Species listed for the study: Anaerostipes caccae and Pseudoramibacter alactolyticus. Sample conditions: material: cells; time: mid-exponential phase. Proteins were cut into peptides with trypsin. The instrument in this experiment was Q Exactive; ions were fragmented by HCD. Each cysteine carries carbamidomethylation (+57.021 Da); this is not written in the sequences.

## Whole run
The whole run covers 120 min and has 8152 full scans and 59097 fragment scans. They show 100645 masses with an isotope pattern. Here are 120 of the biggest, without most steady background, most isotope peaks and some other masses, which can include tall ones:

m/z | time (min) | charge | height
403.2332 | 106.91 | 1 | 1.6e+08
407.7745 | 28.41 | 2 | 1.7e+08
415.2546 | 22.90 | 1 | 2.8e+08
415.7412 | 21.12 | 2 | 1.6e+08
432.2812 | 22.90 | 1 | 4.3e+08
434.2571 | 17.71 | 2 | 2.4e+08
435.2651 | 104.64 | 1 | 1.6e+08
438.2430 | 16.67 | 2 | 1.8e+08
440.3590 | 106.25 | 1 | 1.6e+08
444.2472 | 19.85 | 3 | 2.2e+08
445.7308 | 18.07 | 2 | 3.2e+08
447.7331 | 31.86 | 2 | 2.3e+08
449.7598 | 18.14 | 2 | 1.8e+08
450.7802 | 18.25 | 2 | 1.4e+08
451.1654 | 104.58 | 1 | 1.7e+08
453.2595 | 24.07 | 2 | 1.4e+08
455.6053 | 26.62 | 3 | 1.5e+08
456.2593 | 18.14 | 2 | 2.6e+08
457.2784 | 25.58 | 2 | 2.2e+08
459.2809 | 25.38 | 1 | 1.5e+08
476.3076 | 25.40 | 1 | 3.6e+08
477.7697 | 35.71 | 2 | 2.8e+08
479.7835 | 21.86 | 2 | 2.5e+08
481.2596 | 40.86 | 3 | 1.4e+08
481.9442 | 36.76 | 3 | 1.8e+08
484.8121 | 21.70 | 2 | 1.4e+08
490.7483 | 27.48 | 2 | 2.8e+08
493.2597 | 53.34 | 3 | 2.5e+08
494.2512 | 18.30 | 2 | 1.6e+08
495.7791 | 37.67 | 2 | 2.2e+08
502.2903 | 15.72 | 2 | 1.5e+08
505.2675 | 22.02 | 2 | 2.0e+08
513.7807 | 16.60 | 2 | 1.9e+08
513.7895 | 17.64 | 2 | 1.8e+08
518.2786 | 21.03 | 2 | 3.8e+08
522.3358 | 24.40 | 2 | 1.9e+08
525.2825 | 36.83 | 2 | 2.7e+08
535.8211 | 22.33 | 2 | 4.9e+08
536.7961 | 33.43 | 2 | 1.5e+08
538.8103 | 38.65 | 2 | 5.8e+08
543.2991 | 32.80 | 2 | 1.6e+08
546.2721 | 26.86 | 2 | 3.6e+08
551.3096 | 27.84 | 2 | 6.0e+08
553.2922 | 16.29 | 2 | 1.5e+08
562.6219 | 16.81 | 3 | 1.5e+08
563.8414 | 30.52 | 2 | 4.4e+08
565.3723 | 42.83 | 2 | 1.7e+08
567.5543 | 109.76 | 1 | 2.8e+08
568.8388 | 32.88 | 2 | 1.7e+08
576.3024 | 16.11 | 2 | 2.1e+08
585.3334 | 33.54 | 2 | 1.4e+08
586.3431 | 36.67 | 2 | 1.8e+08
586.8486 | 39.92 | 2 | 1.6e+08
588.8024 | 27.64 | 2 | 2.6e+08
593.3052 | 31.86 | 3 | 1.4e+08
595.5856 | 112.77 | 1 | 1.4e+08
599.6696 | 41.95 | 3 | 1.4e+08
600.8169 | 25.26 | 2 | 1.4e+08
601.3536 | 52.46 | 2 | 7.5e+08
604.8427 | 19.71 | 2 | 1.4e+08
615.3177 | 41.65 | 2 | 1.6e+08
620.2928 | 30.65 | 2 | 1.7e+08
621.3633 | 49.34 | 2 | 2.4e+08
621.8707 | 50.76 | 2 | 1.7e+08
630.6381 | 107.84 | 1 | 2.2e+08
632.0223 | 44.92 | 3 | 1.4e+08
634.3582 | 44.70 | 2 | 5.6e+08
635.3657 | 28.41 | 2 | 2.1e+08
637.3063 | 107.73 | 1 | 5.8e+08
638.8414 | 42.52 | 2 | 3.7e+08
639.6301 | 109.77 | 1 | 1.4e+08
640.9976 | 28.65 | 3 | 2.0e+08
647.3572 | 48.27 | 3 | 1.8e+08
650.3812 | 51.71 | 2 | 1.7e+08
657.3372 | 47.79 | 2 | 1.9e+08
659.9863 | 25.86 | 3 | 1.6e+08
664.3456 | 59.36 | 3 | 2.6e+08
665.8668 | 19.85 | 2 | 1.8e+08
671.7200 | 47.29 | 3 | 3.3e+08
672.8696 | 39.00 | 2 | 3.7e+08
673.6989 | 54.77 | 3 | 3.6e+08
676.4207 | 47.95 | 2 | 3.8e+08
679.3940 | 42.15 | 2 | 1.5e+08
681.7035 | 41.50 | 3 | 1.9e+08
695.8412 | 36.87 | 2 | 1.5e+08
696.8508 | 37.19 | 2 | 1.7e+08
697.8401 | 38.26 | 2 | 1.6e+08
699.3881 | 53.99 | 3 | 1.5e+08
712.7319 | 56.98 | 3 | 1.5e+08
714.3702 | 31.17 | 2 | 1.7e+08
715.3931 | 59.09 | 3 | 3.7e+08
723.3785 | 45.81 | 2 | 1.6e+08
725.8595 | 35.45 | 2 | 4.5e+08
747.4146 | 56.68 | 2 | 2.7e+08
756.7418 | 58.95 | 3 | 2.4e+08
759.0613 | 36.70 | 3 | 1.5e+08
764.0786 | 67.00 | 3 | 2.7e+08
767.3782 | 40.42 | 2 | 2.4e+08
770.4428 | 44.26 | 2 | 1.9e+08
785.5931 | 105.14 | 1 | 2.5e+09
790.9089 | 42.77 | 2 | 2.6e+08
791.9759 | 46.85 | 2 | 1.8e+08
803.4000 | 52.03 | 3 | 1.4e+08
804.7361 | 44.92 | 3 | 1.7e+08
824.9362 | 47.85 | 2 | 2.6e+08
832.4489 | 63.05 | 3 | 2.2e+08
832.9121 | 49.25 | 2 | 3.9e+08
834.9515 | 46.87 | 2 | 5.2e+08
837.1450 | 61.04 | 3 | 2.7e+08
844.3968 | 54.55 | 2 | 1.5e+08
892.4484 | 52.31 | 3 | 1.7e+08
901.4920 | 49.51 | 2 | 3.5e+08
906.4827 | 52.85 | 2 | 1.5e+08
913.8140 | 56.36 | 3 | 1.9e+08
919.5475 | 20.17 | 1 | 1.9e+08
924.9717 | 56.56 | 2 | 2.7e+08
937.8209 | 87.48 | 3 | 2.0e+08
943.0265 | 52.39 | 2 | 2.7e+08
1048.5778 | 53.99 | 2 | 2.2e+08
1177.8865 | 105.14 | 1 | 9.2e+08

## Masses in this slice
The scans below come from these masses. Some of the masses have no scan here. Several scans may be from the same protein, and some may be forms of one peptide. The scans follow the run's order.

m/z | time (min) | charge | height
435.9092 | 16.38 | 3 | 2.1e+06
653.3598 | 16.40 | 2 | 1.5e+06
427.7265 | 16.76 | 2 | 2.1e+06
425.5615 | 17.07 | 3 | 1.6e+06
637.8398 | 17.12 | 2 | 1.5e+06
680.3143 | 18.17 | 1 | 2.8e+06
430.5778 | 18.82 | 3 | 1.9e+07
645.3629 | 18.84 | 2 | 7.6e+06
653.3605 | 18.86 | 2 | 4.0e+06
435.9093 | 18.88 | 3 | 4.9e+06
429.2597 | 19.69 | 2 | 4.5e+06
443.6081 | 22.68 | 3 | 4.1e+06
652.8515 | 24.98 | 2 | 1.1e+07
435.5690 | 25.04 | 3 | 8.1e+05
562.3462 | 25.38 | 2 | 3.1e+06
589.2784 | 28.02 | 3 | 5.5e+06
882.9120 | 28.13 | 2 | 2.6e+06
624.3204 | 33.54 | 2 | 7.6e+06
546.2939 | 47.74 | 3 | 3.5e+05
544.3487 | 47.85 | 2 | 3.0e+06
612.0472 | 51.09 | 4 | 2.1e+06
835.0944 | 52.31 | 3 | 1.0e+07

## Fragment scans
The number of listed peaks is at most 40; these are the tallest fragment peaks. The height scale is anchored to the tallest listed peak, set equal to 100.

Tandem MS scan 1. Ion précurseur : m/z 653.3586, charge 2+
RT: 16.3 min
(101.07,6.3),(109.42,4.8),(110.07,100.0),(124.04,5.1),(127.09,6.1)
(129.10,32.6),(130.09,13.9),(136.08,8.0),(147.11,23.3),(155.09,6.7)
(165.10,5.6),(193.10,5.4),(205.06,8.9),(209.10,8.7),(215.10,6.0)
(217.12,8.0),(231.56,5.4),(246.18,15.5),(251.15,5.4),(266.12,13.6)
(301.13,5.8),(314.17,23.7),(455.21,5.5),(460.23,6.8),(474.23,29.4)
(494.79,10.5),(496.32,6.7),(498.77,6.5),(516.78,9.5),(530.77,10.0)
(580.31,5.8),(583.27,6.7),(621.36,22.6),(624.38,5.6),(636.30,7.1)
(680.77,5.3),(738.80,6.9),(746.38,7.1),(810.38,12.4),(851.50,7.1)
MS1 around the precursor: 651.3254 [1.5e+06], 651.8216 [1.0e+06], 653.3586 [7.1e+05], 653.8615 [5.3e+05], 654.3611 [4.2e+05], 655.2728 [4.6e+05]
Assignments: [(147.11, "y1 +K"), (246.18, "y2 +V"), (496.32, "y4 +HL"), (624.38, "y5 +Q"), (851.50, "y7 +QV"), (494.79, "y8(2+) +H"), (205.06, "b2 +GM[Oxidation]"), (455.21, "b4 +IH"), (583.27, "b5 +Q"), (810.38, "b7 +VQ"), (474.23, "b8(2+) +H"), (530.77, "b9(2+) +L"), (580.31, "b10(2+) +V"), (129.10, "y1-18"), (130.09, "y1-17"), (621.36, "precursor-64(2+)"), (251.15, "int. IH"), (266.12, "int. HQ"), (101.07, "imm. Q"), (110.07, "imm. H")]
Candidates, best first:
1) GM[Oxidation]IHQVQHLVK	99%
From: Large ribosomal subunit protein uL30 (rpmD, B0MGV5, Anaerostipes caccae)

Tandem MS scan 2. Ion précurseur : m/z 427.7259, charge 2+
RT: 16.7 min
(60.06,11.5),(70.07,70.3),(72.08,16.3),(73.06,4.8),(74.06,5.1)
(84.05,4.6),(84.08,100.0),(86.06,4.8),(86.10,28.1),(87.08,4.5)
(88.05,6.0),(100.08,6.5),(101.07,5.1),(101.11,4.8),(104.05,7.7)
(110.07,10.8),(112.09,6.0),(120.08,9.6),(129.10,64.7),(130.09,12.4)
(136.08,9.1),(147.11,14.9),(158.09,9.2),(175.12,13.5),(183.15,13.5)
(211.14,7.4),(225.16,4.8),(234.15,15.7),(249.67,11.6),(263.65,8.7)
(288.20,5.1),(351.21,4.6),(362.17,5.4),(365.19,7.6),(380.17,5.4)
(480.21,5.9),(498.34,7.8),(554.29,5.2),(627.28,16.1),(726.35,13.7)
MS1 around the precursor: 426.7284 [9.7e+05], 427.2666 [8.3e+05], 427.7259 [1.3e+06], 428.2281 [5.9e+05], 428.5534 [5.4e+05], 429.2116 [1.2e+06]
Assignments: [(147.11, "y1 +K"), (234.15, "y2 +S"), (365.19, "y3 +M"), (480.21, "y4 +D"), (627.28, "y5 +F"), (726.35, "y6 +V"), (129.10, "y1-18"), (130.09, "y1-17"), (211.14, "b2-17"), (101.11, "a1"), (362.17, "int. VFD"), (72.08, "imm. V"), (84.08, "imm. K-17"), (104.05, "imm. M"), (120.08, "imm. F")]
Candidates, best first:
1) KVFDMSK	99%
From: Phosphoribosylformylglycinamidine cyclo-ligase (purM, B0MGP9, Anaerostipes caccae)

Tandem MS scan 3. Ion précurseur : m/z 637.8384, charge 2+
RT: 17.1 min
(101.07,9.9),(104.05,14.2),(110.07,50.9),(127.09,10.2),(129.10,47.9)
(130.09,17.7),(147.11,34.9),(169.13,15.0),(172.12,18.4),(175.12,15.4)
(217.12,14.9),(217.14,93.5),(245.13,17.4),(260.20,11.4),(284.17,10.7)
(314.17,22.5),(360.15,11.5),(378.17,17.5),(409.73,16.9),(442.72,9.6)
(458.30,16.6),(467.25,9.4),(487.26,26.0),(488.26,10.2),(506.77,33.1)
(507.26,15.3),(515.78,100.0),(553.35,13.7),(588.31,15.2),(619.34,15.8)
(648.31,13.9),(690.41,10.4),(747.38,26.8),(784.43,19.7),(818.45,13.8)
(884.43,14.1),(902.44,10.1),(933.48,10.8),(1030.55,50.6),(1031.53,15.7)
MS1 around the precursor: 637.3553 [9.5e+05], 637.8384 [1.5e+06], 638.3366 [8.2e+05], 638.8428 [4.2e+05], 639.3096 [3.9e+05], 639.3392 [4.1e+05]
Assignments: [(147.11, "y1 +K"), (284.17, "y2 +H"), (553.35, "y5 +AVV"), (690.41, "y6 +H"), (818.45, "y8 +GA"), (409.73, "y8(2+)"), (933.48, "y9 +D"), (467.25, "y9(2+)"), (1030.55, "y10 +P"), (515.78, "y10(2+)"), (245.13, "b2 +ML"), (129.10, "y1-18"), (130.09, "y1-17"), (506.77, "y10-18(2+)"), (507.26, "y10-17(2+)"), (217.14, "a2"), (104.05, "imm. M"), (110.07, "imm. H")]
Candidates, best first:
1) MLPDGAHAVVHK	99%
From: Phosphoribosylformylglycinamidine cyclo-ligase (purM, B0MGP9, Anaerostipes caccae)

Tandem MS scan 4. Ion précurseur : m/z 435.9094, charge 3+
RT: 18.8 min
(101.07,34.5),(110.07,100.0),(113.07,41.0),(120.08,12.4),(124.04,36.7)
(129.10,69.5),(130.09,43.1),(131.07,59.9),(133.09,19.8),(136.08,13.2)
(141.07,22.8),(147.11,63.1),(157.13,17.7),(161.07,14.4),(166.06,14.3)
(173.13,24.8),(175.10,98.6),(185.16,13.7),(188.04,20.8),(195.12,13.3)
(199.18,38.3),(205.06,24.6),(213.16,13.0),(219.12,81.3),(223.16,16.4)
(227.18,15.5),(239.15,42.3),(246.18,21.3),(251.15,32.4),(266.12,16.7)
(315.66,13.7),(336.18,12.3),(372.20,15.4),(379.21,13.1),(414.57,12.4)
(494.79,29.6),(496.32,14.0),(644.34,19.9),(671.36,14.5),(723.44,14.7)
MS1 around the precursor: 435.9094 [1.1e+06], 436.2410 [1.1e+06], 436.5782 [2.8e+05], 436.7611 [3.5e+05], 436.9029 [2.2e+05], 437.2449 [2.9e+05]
The same neutral mass as scan 1, in a different charge state, but 2 min later. Recurring here: scan 1's b2, y1, y2, y4 and y8(2+).
Assignments: [(147.11, "y1 +K"), (246.18, "y2 +V"), (496.32, "y4 +HL"), (494.79, "y8(2+)"), (205.06, "b2 +GM[Oxidation]"), (129.10, "y1-18"), (130.09, "y1-17"), (141.07, "b2-64"), (414.57, "precursor-64(3+)"), (379.21, "int. IHQ"), (101.07, "imm. Q"), (110.07, "imm. H")]
Candidates, best first:
1) GM[Oxidation]IHQVQHLVK	99%
From: Large ribosomal subunit protein uL30 (rpmD, B0MGV5, Anaerostipes caccae)

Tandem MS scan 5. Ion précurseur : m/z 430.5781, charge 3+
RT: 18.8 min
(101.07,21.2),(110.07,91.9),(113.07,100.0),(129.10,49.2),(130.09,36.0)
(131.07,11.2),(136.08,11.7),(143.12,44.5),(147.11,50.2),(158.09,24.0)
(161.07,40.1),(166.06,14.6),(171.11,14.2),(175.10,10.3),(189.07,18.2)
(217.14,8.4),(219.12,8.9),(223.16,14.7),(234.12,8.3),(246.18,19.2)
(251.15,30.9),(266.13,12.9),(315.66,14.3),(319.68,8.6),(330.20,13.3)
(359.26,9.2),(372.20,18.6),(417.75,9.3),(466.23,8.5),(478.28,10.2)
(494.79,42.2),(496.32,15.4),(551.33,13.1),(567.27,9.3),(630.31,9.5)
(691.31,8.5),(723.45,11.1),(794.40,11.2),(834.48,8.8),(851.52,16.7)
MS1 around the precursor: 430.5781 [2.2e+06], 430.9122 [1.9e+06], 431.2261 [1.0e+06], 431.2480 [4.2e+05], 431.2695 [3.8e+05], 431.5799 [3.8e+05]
Relative to scan 1, this peptide measures about 15.99 Da lighter. Shared peaks include that scan's y1, y2, y4, y7 and y8(2+). Shifted by that mass, divided by the ion's charge: that scan's b2 to 189.07, b5 to 567.27, b7 to 794.40, b8(2+) to 466.23.
Assignments: [(147.11, "y1 +K"), (246.18, "y2 +V"), (359.26, "y3 +L"), (496.32, "y4 +H"), (723.45, "y6 +VQ"), (851.52, "y7 +Q"), (494.79, "y8(2+) +H"), (330.20, "y8(3+)"), (551.33, "y9(2+) +I"), (189.07, "b2 +GM"), (567.27, "b5 +IHQ"), (794.40, "b7 +VQ"), (466.23, "b8(2+) +H"), (129.10, "y1-18"), (130.09, "y1-17"), (834.48, "y7-17"), (417.75, "y7-17(2+)"), (161.07, "a2"), (223.16, "int. IH-28"), (251.15, "int. IH"), (266.13, "int. HQ"), (478.28, "int. IHQV"), (101.07, "imm. Q"), (110.07, "imm. H")]
Candidates, best first:
1) GMIHQVQHLVK	99%
From: Large ribosomal subunit protein uL30 (rpmD, B0MGV5, Anaerostipes caccae)

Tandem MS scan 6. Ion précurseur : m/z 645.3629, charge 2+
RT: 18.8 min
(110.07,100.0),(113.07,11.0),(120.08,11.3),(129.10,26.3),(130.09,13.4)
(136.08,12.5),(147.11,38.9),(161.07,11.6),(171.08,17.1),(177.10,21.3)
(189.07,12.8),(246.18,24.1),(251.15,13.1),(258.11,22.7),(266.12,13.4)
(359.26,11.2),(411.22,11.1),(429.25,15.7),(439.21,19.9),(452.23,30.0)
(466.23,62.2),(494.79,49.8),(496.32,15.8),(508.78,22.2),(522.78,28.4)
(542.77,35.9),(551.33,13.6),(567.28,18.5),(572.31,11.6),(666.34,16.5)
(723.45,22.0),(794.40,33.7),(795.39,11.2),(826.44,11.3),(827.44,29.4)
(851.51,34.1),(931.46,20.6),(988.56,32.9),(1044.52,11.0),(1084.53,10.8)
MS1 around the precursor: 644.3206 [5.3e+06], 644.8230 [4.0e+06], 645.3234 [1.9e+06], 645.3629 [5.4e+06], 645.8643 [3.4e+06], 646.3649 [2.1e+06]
Same neutral mass as scan 5, in a different charge state and at about the same time. The peaks in common include scan 5's y1, y2, y3, y4, y6, y7, y8(2+) and y9(2+).
Assignments: [(147.11, "y1 +K"), (246.18, "y2 +V"), (359.26, "y3 +L"), (496.32, "y4 +H"), (723.45, "y6 +VQ"), (851.51, "y7 +Q"), (988.56, "y8 +H"), (494.79, "y8(2+)"), (551.33, "y9(2+) +I"), (189.07, "b2 +GM"), (439.21, "b4 +IH"), (567.28, "b5 +Q"), (666.34, "b6 +V"), (794.40, "b7 +Q"), (931.46, "b8 +H"), (466.23, "b8(2+)"), (1044.52, "b9 +L"), (522.78, "b9(2+)"), (572.31, "b10(2+) +V"), (129.10, "y1-18"), (130.09, "y1-17"), (161.07, "a2"), (411.22, "a4"), (251.15, "int. IH"), (266.12, "int. HQ"), (110.07, "imm. H")]
Candidates, best first:
1) GMIHQVQHLVK	99%
From: Large ribosomal subunit protein uL30 (rpmD, B0MGV5, Anaerostipes caccae)

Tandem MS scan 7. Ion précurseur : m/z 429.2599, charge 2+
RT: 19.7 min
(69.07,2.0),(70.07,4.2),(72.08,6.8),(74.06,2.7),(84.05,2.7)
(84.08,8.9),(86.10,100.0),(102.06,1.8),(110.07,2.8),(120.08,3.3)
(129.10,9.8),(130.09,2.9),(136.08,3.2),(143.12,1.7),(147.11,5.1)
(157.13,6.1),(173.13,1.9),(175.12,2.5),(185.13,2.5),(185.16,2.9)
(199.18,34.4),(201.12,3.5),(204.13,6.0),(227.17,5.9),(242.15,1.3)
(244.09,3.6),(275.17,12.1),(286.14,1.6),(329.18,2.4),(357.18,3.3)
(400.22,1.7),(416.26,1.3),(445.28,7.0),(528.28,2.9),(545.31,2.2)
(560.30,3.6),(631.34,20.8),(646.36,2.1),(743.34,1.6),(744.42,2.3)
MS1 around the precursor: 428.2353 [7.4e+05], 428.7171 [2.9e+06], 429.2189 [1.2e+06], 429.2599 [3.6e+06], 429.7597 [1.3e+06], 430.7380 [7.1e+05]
Assignments: [(147.11, "y1 +K"), (204.13, "y2 +G"), (275.17, "y3 +A"), (445.28, "y5 +GI"), (560.30, "y6 +D"), (631.34, "y7 +A"), (744.42, "y8 +I"), (227.17, "b2 +LI"), (129.10, "y1-18"), (130.09, "y1-17"), (199.18, "a2"), (157.13, "int. IA-28"), (185.13, "int. IA"), (242.15, "int. GIA"), (244.09, "int. ADG"), (286.14, "int. DGI"), (357.18, "int. IADG"), (84.08, "imm. K-17"), (86.10, "imm. L/I")]
Candidates, best first:
1) LIADGIAGK	99%
From: N-acetylmuramoyl-L-alanine amidase (ANACAC_03083, B0MHX1, Anaerostipes caccae)

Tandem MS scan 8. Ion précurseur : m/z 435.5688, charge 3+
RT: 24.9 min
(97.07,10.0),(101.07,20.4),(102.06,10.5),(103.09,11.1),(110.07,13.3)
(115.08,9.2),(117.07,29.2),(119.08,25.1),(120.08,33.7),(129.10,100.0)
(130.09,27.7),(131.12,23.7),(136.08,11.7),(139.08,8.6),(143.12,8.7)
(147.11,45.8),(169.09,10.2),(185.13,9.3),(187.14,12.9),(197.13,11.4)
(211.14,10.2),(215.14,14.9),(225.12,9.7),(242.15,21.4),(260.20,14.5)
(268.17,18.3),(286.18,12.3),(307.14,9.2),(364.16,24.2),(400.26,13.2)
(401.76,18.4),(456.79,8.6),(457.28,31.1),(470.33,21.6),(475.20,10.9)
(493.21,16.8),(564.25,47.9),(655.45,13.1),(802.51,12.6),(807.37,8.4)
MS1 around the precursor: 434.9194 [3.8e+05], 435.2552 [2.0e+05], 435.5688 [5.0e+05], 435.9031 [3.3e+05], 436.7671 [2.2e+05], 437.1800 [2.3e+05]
Assignments: [(147.11, "y1 +K"), (307.14, "y2 +C"), (364.16, "y3 +G"), (493.21, "y4 +E"), (564.25, "y5 +A"), (807.37, "y8 +SGV"), (185.13, "b2 +IA"), (286.18, "b3 +T"), (129.10, "y1-18"), (130.09, "y1-17"), (475.20, "y4-18"), (268.17, "b3-18"), (102.06, "imm. E")]
Candidates, best first:
1) IATIVSGVAEGCK	99%
From: Phosphoribosylformylglycinamidine cyclo-ligase (purM, B0MGP9, Anaerostipes caccae)

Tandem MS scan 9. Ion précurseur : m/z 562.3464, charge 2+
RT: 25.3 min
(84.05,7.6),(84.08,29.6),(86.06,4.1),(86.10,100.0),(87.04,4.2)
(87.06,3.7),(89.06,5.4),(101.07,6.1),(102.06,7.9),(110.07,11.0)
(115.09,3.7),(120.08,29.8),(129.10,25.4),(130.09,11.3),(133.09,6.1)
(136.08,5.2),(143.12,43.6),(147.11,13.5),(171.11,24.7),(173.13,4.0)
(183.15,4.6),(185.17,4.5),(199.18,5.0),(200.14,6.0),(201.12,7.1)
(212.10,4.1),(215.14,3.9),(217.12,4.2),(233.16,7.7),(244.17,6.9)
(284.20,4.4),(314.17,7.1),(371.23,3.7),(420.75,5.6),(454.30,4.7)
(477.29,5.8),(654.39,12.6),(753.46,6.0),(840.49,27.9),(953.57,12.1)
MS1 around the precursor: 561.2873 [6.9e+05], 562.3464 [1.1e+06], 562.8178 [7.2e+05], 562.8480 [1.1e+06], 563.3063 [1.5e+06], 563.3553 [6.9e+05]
Assignments: [(147.11, "y1 +K"), (654.39, "y6"), (753.46, "y7 +V"), (840.49, "y8 +S"), (420.75, "y8(2+)"), (953.57, "y9 +I"), (477.29, "y9(2+)"), (171.11, "b2 +AV"), (284.20, "b3 +I"), (371.23, "b4 +S"), (129.10, "y1-18"), (130.09, "y1-17"), (143.12, "a2"), (173.13, "int. IS-28"), (201.12, "int. IS"), (84.08, "imm. K-17"), (86.10, "imm. L/I"), (110.07, "imm. H")]
Candidates, best first:
1) AVISVGHSILK	99%
From: N-acetylmuramoyl-L-alanine amidase (ANACAC_03083, B0MHX1, Anaerostipes caccae)

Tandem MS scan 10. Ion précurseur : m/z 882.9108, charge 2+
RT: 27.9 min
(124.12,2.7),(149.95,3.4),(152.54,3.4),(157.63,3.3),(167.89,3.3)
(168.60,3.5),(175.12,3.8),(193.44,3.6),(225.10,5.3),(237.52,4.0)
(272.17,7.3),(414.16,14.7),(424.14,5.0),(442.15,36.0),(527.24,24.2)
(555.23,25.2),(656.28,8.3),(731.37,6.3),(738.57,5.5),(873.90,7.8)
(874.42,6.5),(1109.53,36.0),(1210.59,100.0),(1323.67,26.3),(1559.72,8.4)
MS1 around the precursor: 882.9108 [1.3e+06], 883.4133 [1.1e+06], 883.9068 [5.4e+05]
Assignments: [(175.12, "y1 +R"), (272.17, "y2 +P"), (1109.53, "y10"), (1210.59, "y11 +T"), (1323.67, "y12 +I"), (442.15, "b4"), (555.23, "b5 +I"), (656.28, "b6 +T"), (424.14, "b4-18"), (414.16, "a4"), (527.24, "a5"), (873.90, "precursor-18(2+)"), (225.10, "int. SH")]
Candidates, best first:
1) GCSHITGGGFYENIPR	90%
From: Phosphoribosylformylglycinamidine cyclo-ligase (purM, B0MGP9, Anaerostipes caccae)

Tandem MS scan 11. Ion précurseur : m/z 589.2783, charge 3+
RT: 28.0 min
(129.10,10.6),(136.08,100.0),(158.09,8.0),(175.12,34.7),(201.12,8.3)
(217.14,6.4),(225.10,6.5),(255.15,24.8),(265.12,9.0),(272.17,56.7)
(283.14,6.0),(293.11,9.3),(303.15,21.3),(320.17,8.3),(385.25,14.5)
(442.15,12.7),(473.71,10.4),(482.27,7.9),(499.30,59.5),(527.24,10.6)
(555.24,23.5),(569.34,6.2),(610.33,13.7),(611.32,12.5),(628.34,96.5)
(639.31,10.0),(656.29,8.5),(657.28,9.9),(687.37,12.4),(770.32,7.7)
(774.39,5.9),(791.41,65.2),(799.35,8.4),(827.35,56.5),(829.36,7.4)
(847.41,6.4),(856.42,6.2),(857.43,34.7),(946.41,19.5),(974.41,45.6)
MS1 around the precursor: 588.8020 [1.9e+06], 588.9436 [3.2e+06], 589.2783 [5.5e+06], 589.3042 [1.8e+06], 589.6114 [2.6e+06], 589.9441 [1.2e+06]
Assignments: [(175.12, "y1 +R"), (272.17, "y2 +P"), (385.25, "y3 +I"), (499.30, "y4 +N"), (628.34, "y5 +E"), (791.41, "y6 +Y"), (774.39, "y14(2+)"), (442.15, "b4"), (555.24, "b5 +I"), (656.29, "b6 +T"), (770.32, "b8 +GG"), (827.35, "b9 +G"), (974.41, "b10 +F"), (158.09, "y1-17"), (255.15, "y2-17"), (482.27, "y4-17"), (610.33, "y5-18"), (611.32, "y5-17"), (527.24, "a5"), (799.35, "a9"), (225.10, "int. SH"), (265.12, "int. YE-28"), (293.11, "int. YE"), (136.08, "imm. Y")]
Candidates, best first:
1) GCSHITGGGFYENIPR picked at isotope +1	99%
From: Phosphoribosylformylglycinamidine cyclo-ligase (purM, B0MGP9, Anaerostipes caccae)

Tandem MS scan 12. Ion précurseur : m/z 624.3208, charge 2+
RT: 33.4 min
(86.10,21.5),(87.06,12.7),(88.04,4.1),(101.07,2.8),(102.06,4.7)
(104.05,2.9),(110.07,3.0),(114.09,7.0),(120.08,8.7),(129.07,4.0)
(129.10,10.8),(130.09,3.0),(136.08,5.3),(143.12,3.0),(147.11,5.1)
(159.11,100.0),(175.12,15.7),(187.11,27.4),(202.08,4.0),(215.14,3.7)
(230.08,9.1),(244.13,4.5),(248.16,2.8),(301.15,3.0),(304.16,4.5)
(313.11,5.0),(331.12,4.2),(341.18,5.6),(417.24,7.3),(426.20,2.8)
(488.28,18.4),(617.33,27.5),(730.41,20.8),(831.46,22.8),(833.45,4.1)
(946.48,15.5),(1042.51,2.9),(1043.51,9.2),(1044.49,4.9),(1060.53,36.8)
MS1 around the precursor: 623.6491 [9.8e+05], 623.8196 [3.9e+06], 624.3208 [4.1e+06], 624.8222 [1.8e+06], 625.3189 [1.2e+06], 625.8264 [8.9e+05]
Assignments: [(175.12, "y1 +R"), (304.16, "y2 +E"), (417.24, "y3 +L"), (488.28, "y4 +A"), (617.33, "y5 +E"), (730.41, "y6 +L"), (831.46, "y7 +T"), (946.48, "y8 +D"), (1060.53, "y9 +N"), (187.11, "b2 +SV"), (301.15, "b3 +N"), (1042.51, "y9-18"), (1043.51, "y9-17"), (159.11, "a2"), (202.08, "int. ND-28"), (215.14, "int. TL"), (230.08, "int. ND"), (313.11, "int. NDT-18"), (331.12, "int. NDT"), (86.10, "imm. L/I"), (87.06, "imm. N"), (88.04, "imm. D"), (102.06, "imm. E")]
Candidates, best first:
1) SVNDTLEALER picked at isotope +1	99%
From: Phosphoribosylformylglycinamidine cyclo-ligase (purM, B0MGP9, Anaerostipes caccae)

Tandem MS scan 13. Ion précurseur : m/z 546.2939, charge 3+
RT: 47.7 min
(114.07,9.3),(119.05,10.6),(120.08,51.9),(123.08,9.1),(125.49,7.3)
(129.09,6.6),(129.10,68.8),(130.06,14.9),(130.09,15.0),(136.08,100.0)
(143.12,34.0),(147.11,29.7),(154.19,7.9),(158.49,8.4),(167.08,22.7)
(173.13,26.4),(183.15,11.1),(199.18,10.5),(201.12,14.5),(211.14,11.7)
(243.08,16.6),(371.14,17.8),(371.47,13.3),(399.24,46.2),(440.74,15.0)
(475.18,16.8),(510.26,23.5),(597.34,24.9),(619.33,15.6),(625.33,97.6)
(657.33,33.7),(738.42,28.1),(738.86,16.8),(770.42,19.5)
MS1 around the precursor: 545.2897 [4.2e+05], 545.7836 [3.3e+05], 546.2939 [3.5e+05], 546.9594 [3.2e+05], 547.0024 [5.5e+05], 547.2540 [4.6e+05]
Assignments: [(147.11, "y1 +K"), (510.26, "y4 +SFE"), (657.33, "y5 +F"), (770.42, "y6 +L"), (619.33, "y10(2+)"), (399.24, "b3 +RLE"), (625.33, "b5 +PE"), (738.42, "b6 +I"), (129.10, "y1-18"), (130.09, "y1-17"), (440.74, "y7-18(2+)"), (597.34, "a5"), (120.08, "imm. F")]
Candidates, best first:
1) RLEPEIQLFSFEK picked at isotope +1	70%
2) RLEPEIQ[Deamidated]LFSFEK	15%
The 1 Da shift has two readings: isotope or deamidation.
From: Cob(I)yrinic acid a,c-diamide adenosyltransferase (ANACAC_00063, B0M936, Anaerostipes caccae)

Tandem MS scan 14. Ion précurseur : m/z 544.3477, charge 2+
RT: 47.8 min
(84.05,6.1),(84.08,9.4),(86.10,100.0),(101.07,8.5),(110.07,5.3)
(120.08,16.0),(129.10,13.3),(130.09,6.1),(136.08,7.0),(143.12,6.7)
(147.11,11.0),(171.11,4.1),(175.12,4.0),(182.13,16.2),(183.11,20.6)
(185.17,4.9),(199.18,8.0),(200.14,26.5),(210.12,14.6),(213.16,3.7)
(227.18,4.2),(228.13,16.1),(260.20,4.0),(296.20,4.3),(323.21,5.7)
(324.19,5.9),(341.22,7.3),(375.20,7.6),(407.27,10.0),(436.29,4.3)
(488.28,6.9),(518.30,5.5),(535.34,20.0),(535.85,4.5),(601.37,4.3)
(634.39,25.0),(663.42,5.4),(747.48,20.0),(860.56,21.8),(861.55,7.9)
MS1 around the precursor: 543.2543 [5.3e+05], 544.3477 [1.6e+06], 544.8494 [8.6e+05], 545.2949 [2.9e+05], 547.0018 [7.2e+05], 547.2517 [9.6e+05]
Assignments: [(147.11, "y1 +K"), (260.20, "y2 +L"), (407.27, "y3 +F"), (634.39, "y5 +VQ"), (747.48, "y6 +I"), (860.56, "y7 +I"), (228.13, "b2 +QV"), (341.22, "b3 +I"), (129.10, "y1-18"), (130.09, "y1-17"), (518.30, "y4-17"), (210.12, "b2-18"), (323.21, "b3-18"), (324.19, "b3-17"), (436.29, "b4-18"), (663.42, "b6-18"), (101.07, "a1"), (200.14, "a2"), (535.34, "precursor-18(2+)"), (185.17, "int. VI-28"), (199.18, "int. II-28"), (213.16, "int. VI"), (227.18, "int. II"), (375.20, "int. VQF"), (488.28, "int. IVQF"), (84.05, "imm. Q-17"), (84.08, "imm. K-17"), (86.10, "imm. L/I"), (120.08, "imm. F")]
Candidates, best first:
1) QVIIVQFLK	99%
From: Cob(I)yrinic acid a,c-diamide adenosyltransferase (ANACAC_00063, B0M936, Anaerostipes caccae)

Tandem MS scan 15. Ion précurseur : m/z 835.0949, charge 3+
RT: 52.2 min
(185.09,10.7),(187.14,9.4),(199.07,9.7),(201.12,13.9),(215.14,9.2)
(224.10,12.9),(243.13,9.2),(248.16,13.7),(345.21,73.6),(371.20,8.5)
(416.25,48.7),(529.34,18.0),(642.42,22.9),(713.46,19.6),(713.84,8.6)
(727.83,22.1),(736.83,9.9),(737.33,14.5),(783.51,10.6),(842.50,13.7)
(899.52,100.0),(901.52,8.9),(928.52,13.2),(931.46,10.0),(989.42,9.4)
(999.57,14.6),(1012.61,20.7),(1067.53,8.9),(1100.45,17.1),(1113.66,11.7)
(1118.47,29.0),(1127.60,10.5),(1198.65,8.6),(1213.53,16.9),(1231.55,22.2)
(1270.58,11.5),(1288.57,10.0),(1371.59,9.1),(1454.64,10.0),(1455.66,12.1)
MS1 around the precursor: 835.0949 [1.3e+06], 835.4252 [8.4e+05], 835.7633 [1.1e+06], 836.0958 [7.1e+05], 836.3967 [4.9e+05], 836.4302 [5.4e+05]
Assignments: [(248.16, "y2 +TK"), (345.21, "y3 +P"), (416.25, "y4 +A"), (529.34, "y5 +L"), (642.42, "y6 +L"), (713.46, "y7 +A"), (842.50, "y8 +E"), (899.52, "y9 +G"), (1012.61, "y10 +L"), (1113.66, "y11 +T"), (989.42, "b8"), (1118.47, "b9 +E"), (1231.55, "b10 +L"), (1288.57, "b11 +G"), (199.07, "b2-18"), (1100.45, "b9-18"), (1213.53, "b10-18"), (736.83, "b13-18(2+)"), (187.14, "int. TL-28"), (201.12, "int. SL"), (215.14, "int. TL"), (243.13, "int. LE"), (371.20, "int. LGEA"), (737.33, "b13-18(2+) M+1")]
Candidates, best first:
1) ESLETYHEELGTTLGEALLAPTK picked at isotope +1	99%
From: Phosphoribosylformylglycinamidine cyclo-ligase (purM, B0MGP9, Anaerostipes caccae)

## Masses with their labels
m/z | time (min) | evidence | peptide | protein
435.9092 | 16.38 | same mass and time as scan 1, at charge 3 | GM[Oxidation]IHQVQHLVK | rpmD
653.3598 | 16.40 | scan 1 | GM[Oxidation]IHQVQHLVK | rpmD
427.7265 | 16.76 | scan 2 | KVFDMSK | purM
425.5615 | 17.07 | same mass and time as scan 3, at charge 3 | MLPDGAHAVVHK | purM
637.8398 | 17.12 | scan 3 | MLPDGAHAVVHK | purM
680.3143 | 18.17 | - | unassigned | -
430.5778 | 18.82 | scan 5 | GMIHQVQHLVK | rpmD
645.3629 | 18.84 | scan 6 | GMIHQVQHLVK | rpmD
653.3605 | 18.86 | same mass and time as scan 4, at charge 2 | GM[Oxidation]IHQVQHLVK | rpmD
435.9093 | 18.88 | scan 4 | GM[Oxidation]IHQVQHLVK | rpmD
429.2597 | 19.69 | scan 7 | LIADGIAGK | N-acetylmuramoyl-L-alanine amidase (B0MHX1)
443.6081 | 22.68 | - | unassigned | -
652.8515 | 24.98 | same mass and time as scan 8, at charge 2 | IATIVSGVAEGCK | purM
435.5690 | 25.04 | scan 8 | IATIVSGVAEGCK | purM
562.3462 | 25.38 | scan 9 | AVISVGHSILK | N-acetylmuramoyl-L-alanine amidase (B0MHX1)
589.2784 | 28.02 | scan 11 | GCSHITGGGFYENIPR picked at isotope +1 | purM
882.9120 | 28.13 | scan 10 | GCSHITGGGFYENIPR | purM
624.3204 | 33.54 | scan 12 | SVNDTLEALER picked at isotope +1 | purM
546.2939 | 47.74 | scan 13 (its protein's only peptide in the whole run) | RLEPEIQLFSFEK picked at isotope +1 (uncertain) | Cob(I)yrinic acid a,c-diamide adenosyltransferase (B0M936) (rests on one peptide)
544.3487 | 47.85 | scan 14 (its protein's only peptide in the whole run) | QVIIVQFLK | Cob(I)yrinic acid a,c-diamide adenosyltransferase (B0M936) (rests on one peptide)
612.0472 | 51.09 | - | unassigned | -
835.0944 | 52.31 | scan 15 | ESLETYHEELGTTLGEALLAPTK picked at isotope +1 | purM

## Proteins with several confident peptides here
- Scans 2, 3, 8, 10, 11, 12 and 15: 6 peptides of Phosphoribosylformylglycinamidine cyclo-ligase (purM, B0MGP9, Anaerostipes caccae). These scans cover residues 115-127, 195-224, 242-269 and 310-320 of its 341 residues.
- Scans 7 and 9: 2 peptides of N-acetylmuramoyl-L-alanine amidase (ANACAC_03083, B0MHX1, Anaerostipes caccae). These scans cover residues 4-14 and 167-175 of its 175 residues.
- Scans 13 and 14: 2 peptides of Cob(I)yrinic acid a,c-diamide adenosyltransferase (ANACAC_00063, B0M936, Anaerostipes caccae). These scans cover residues 32-40 and 52-64 of its 162 residues.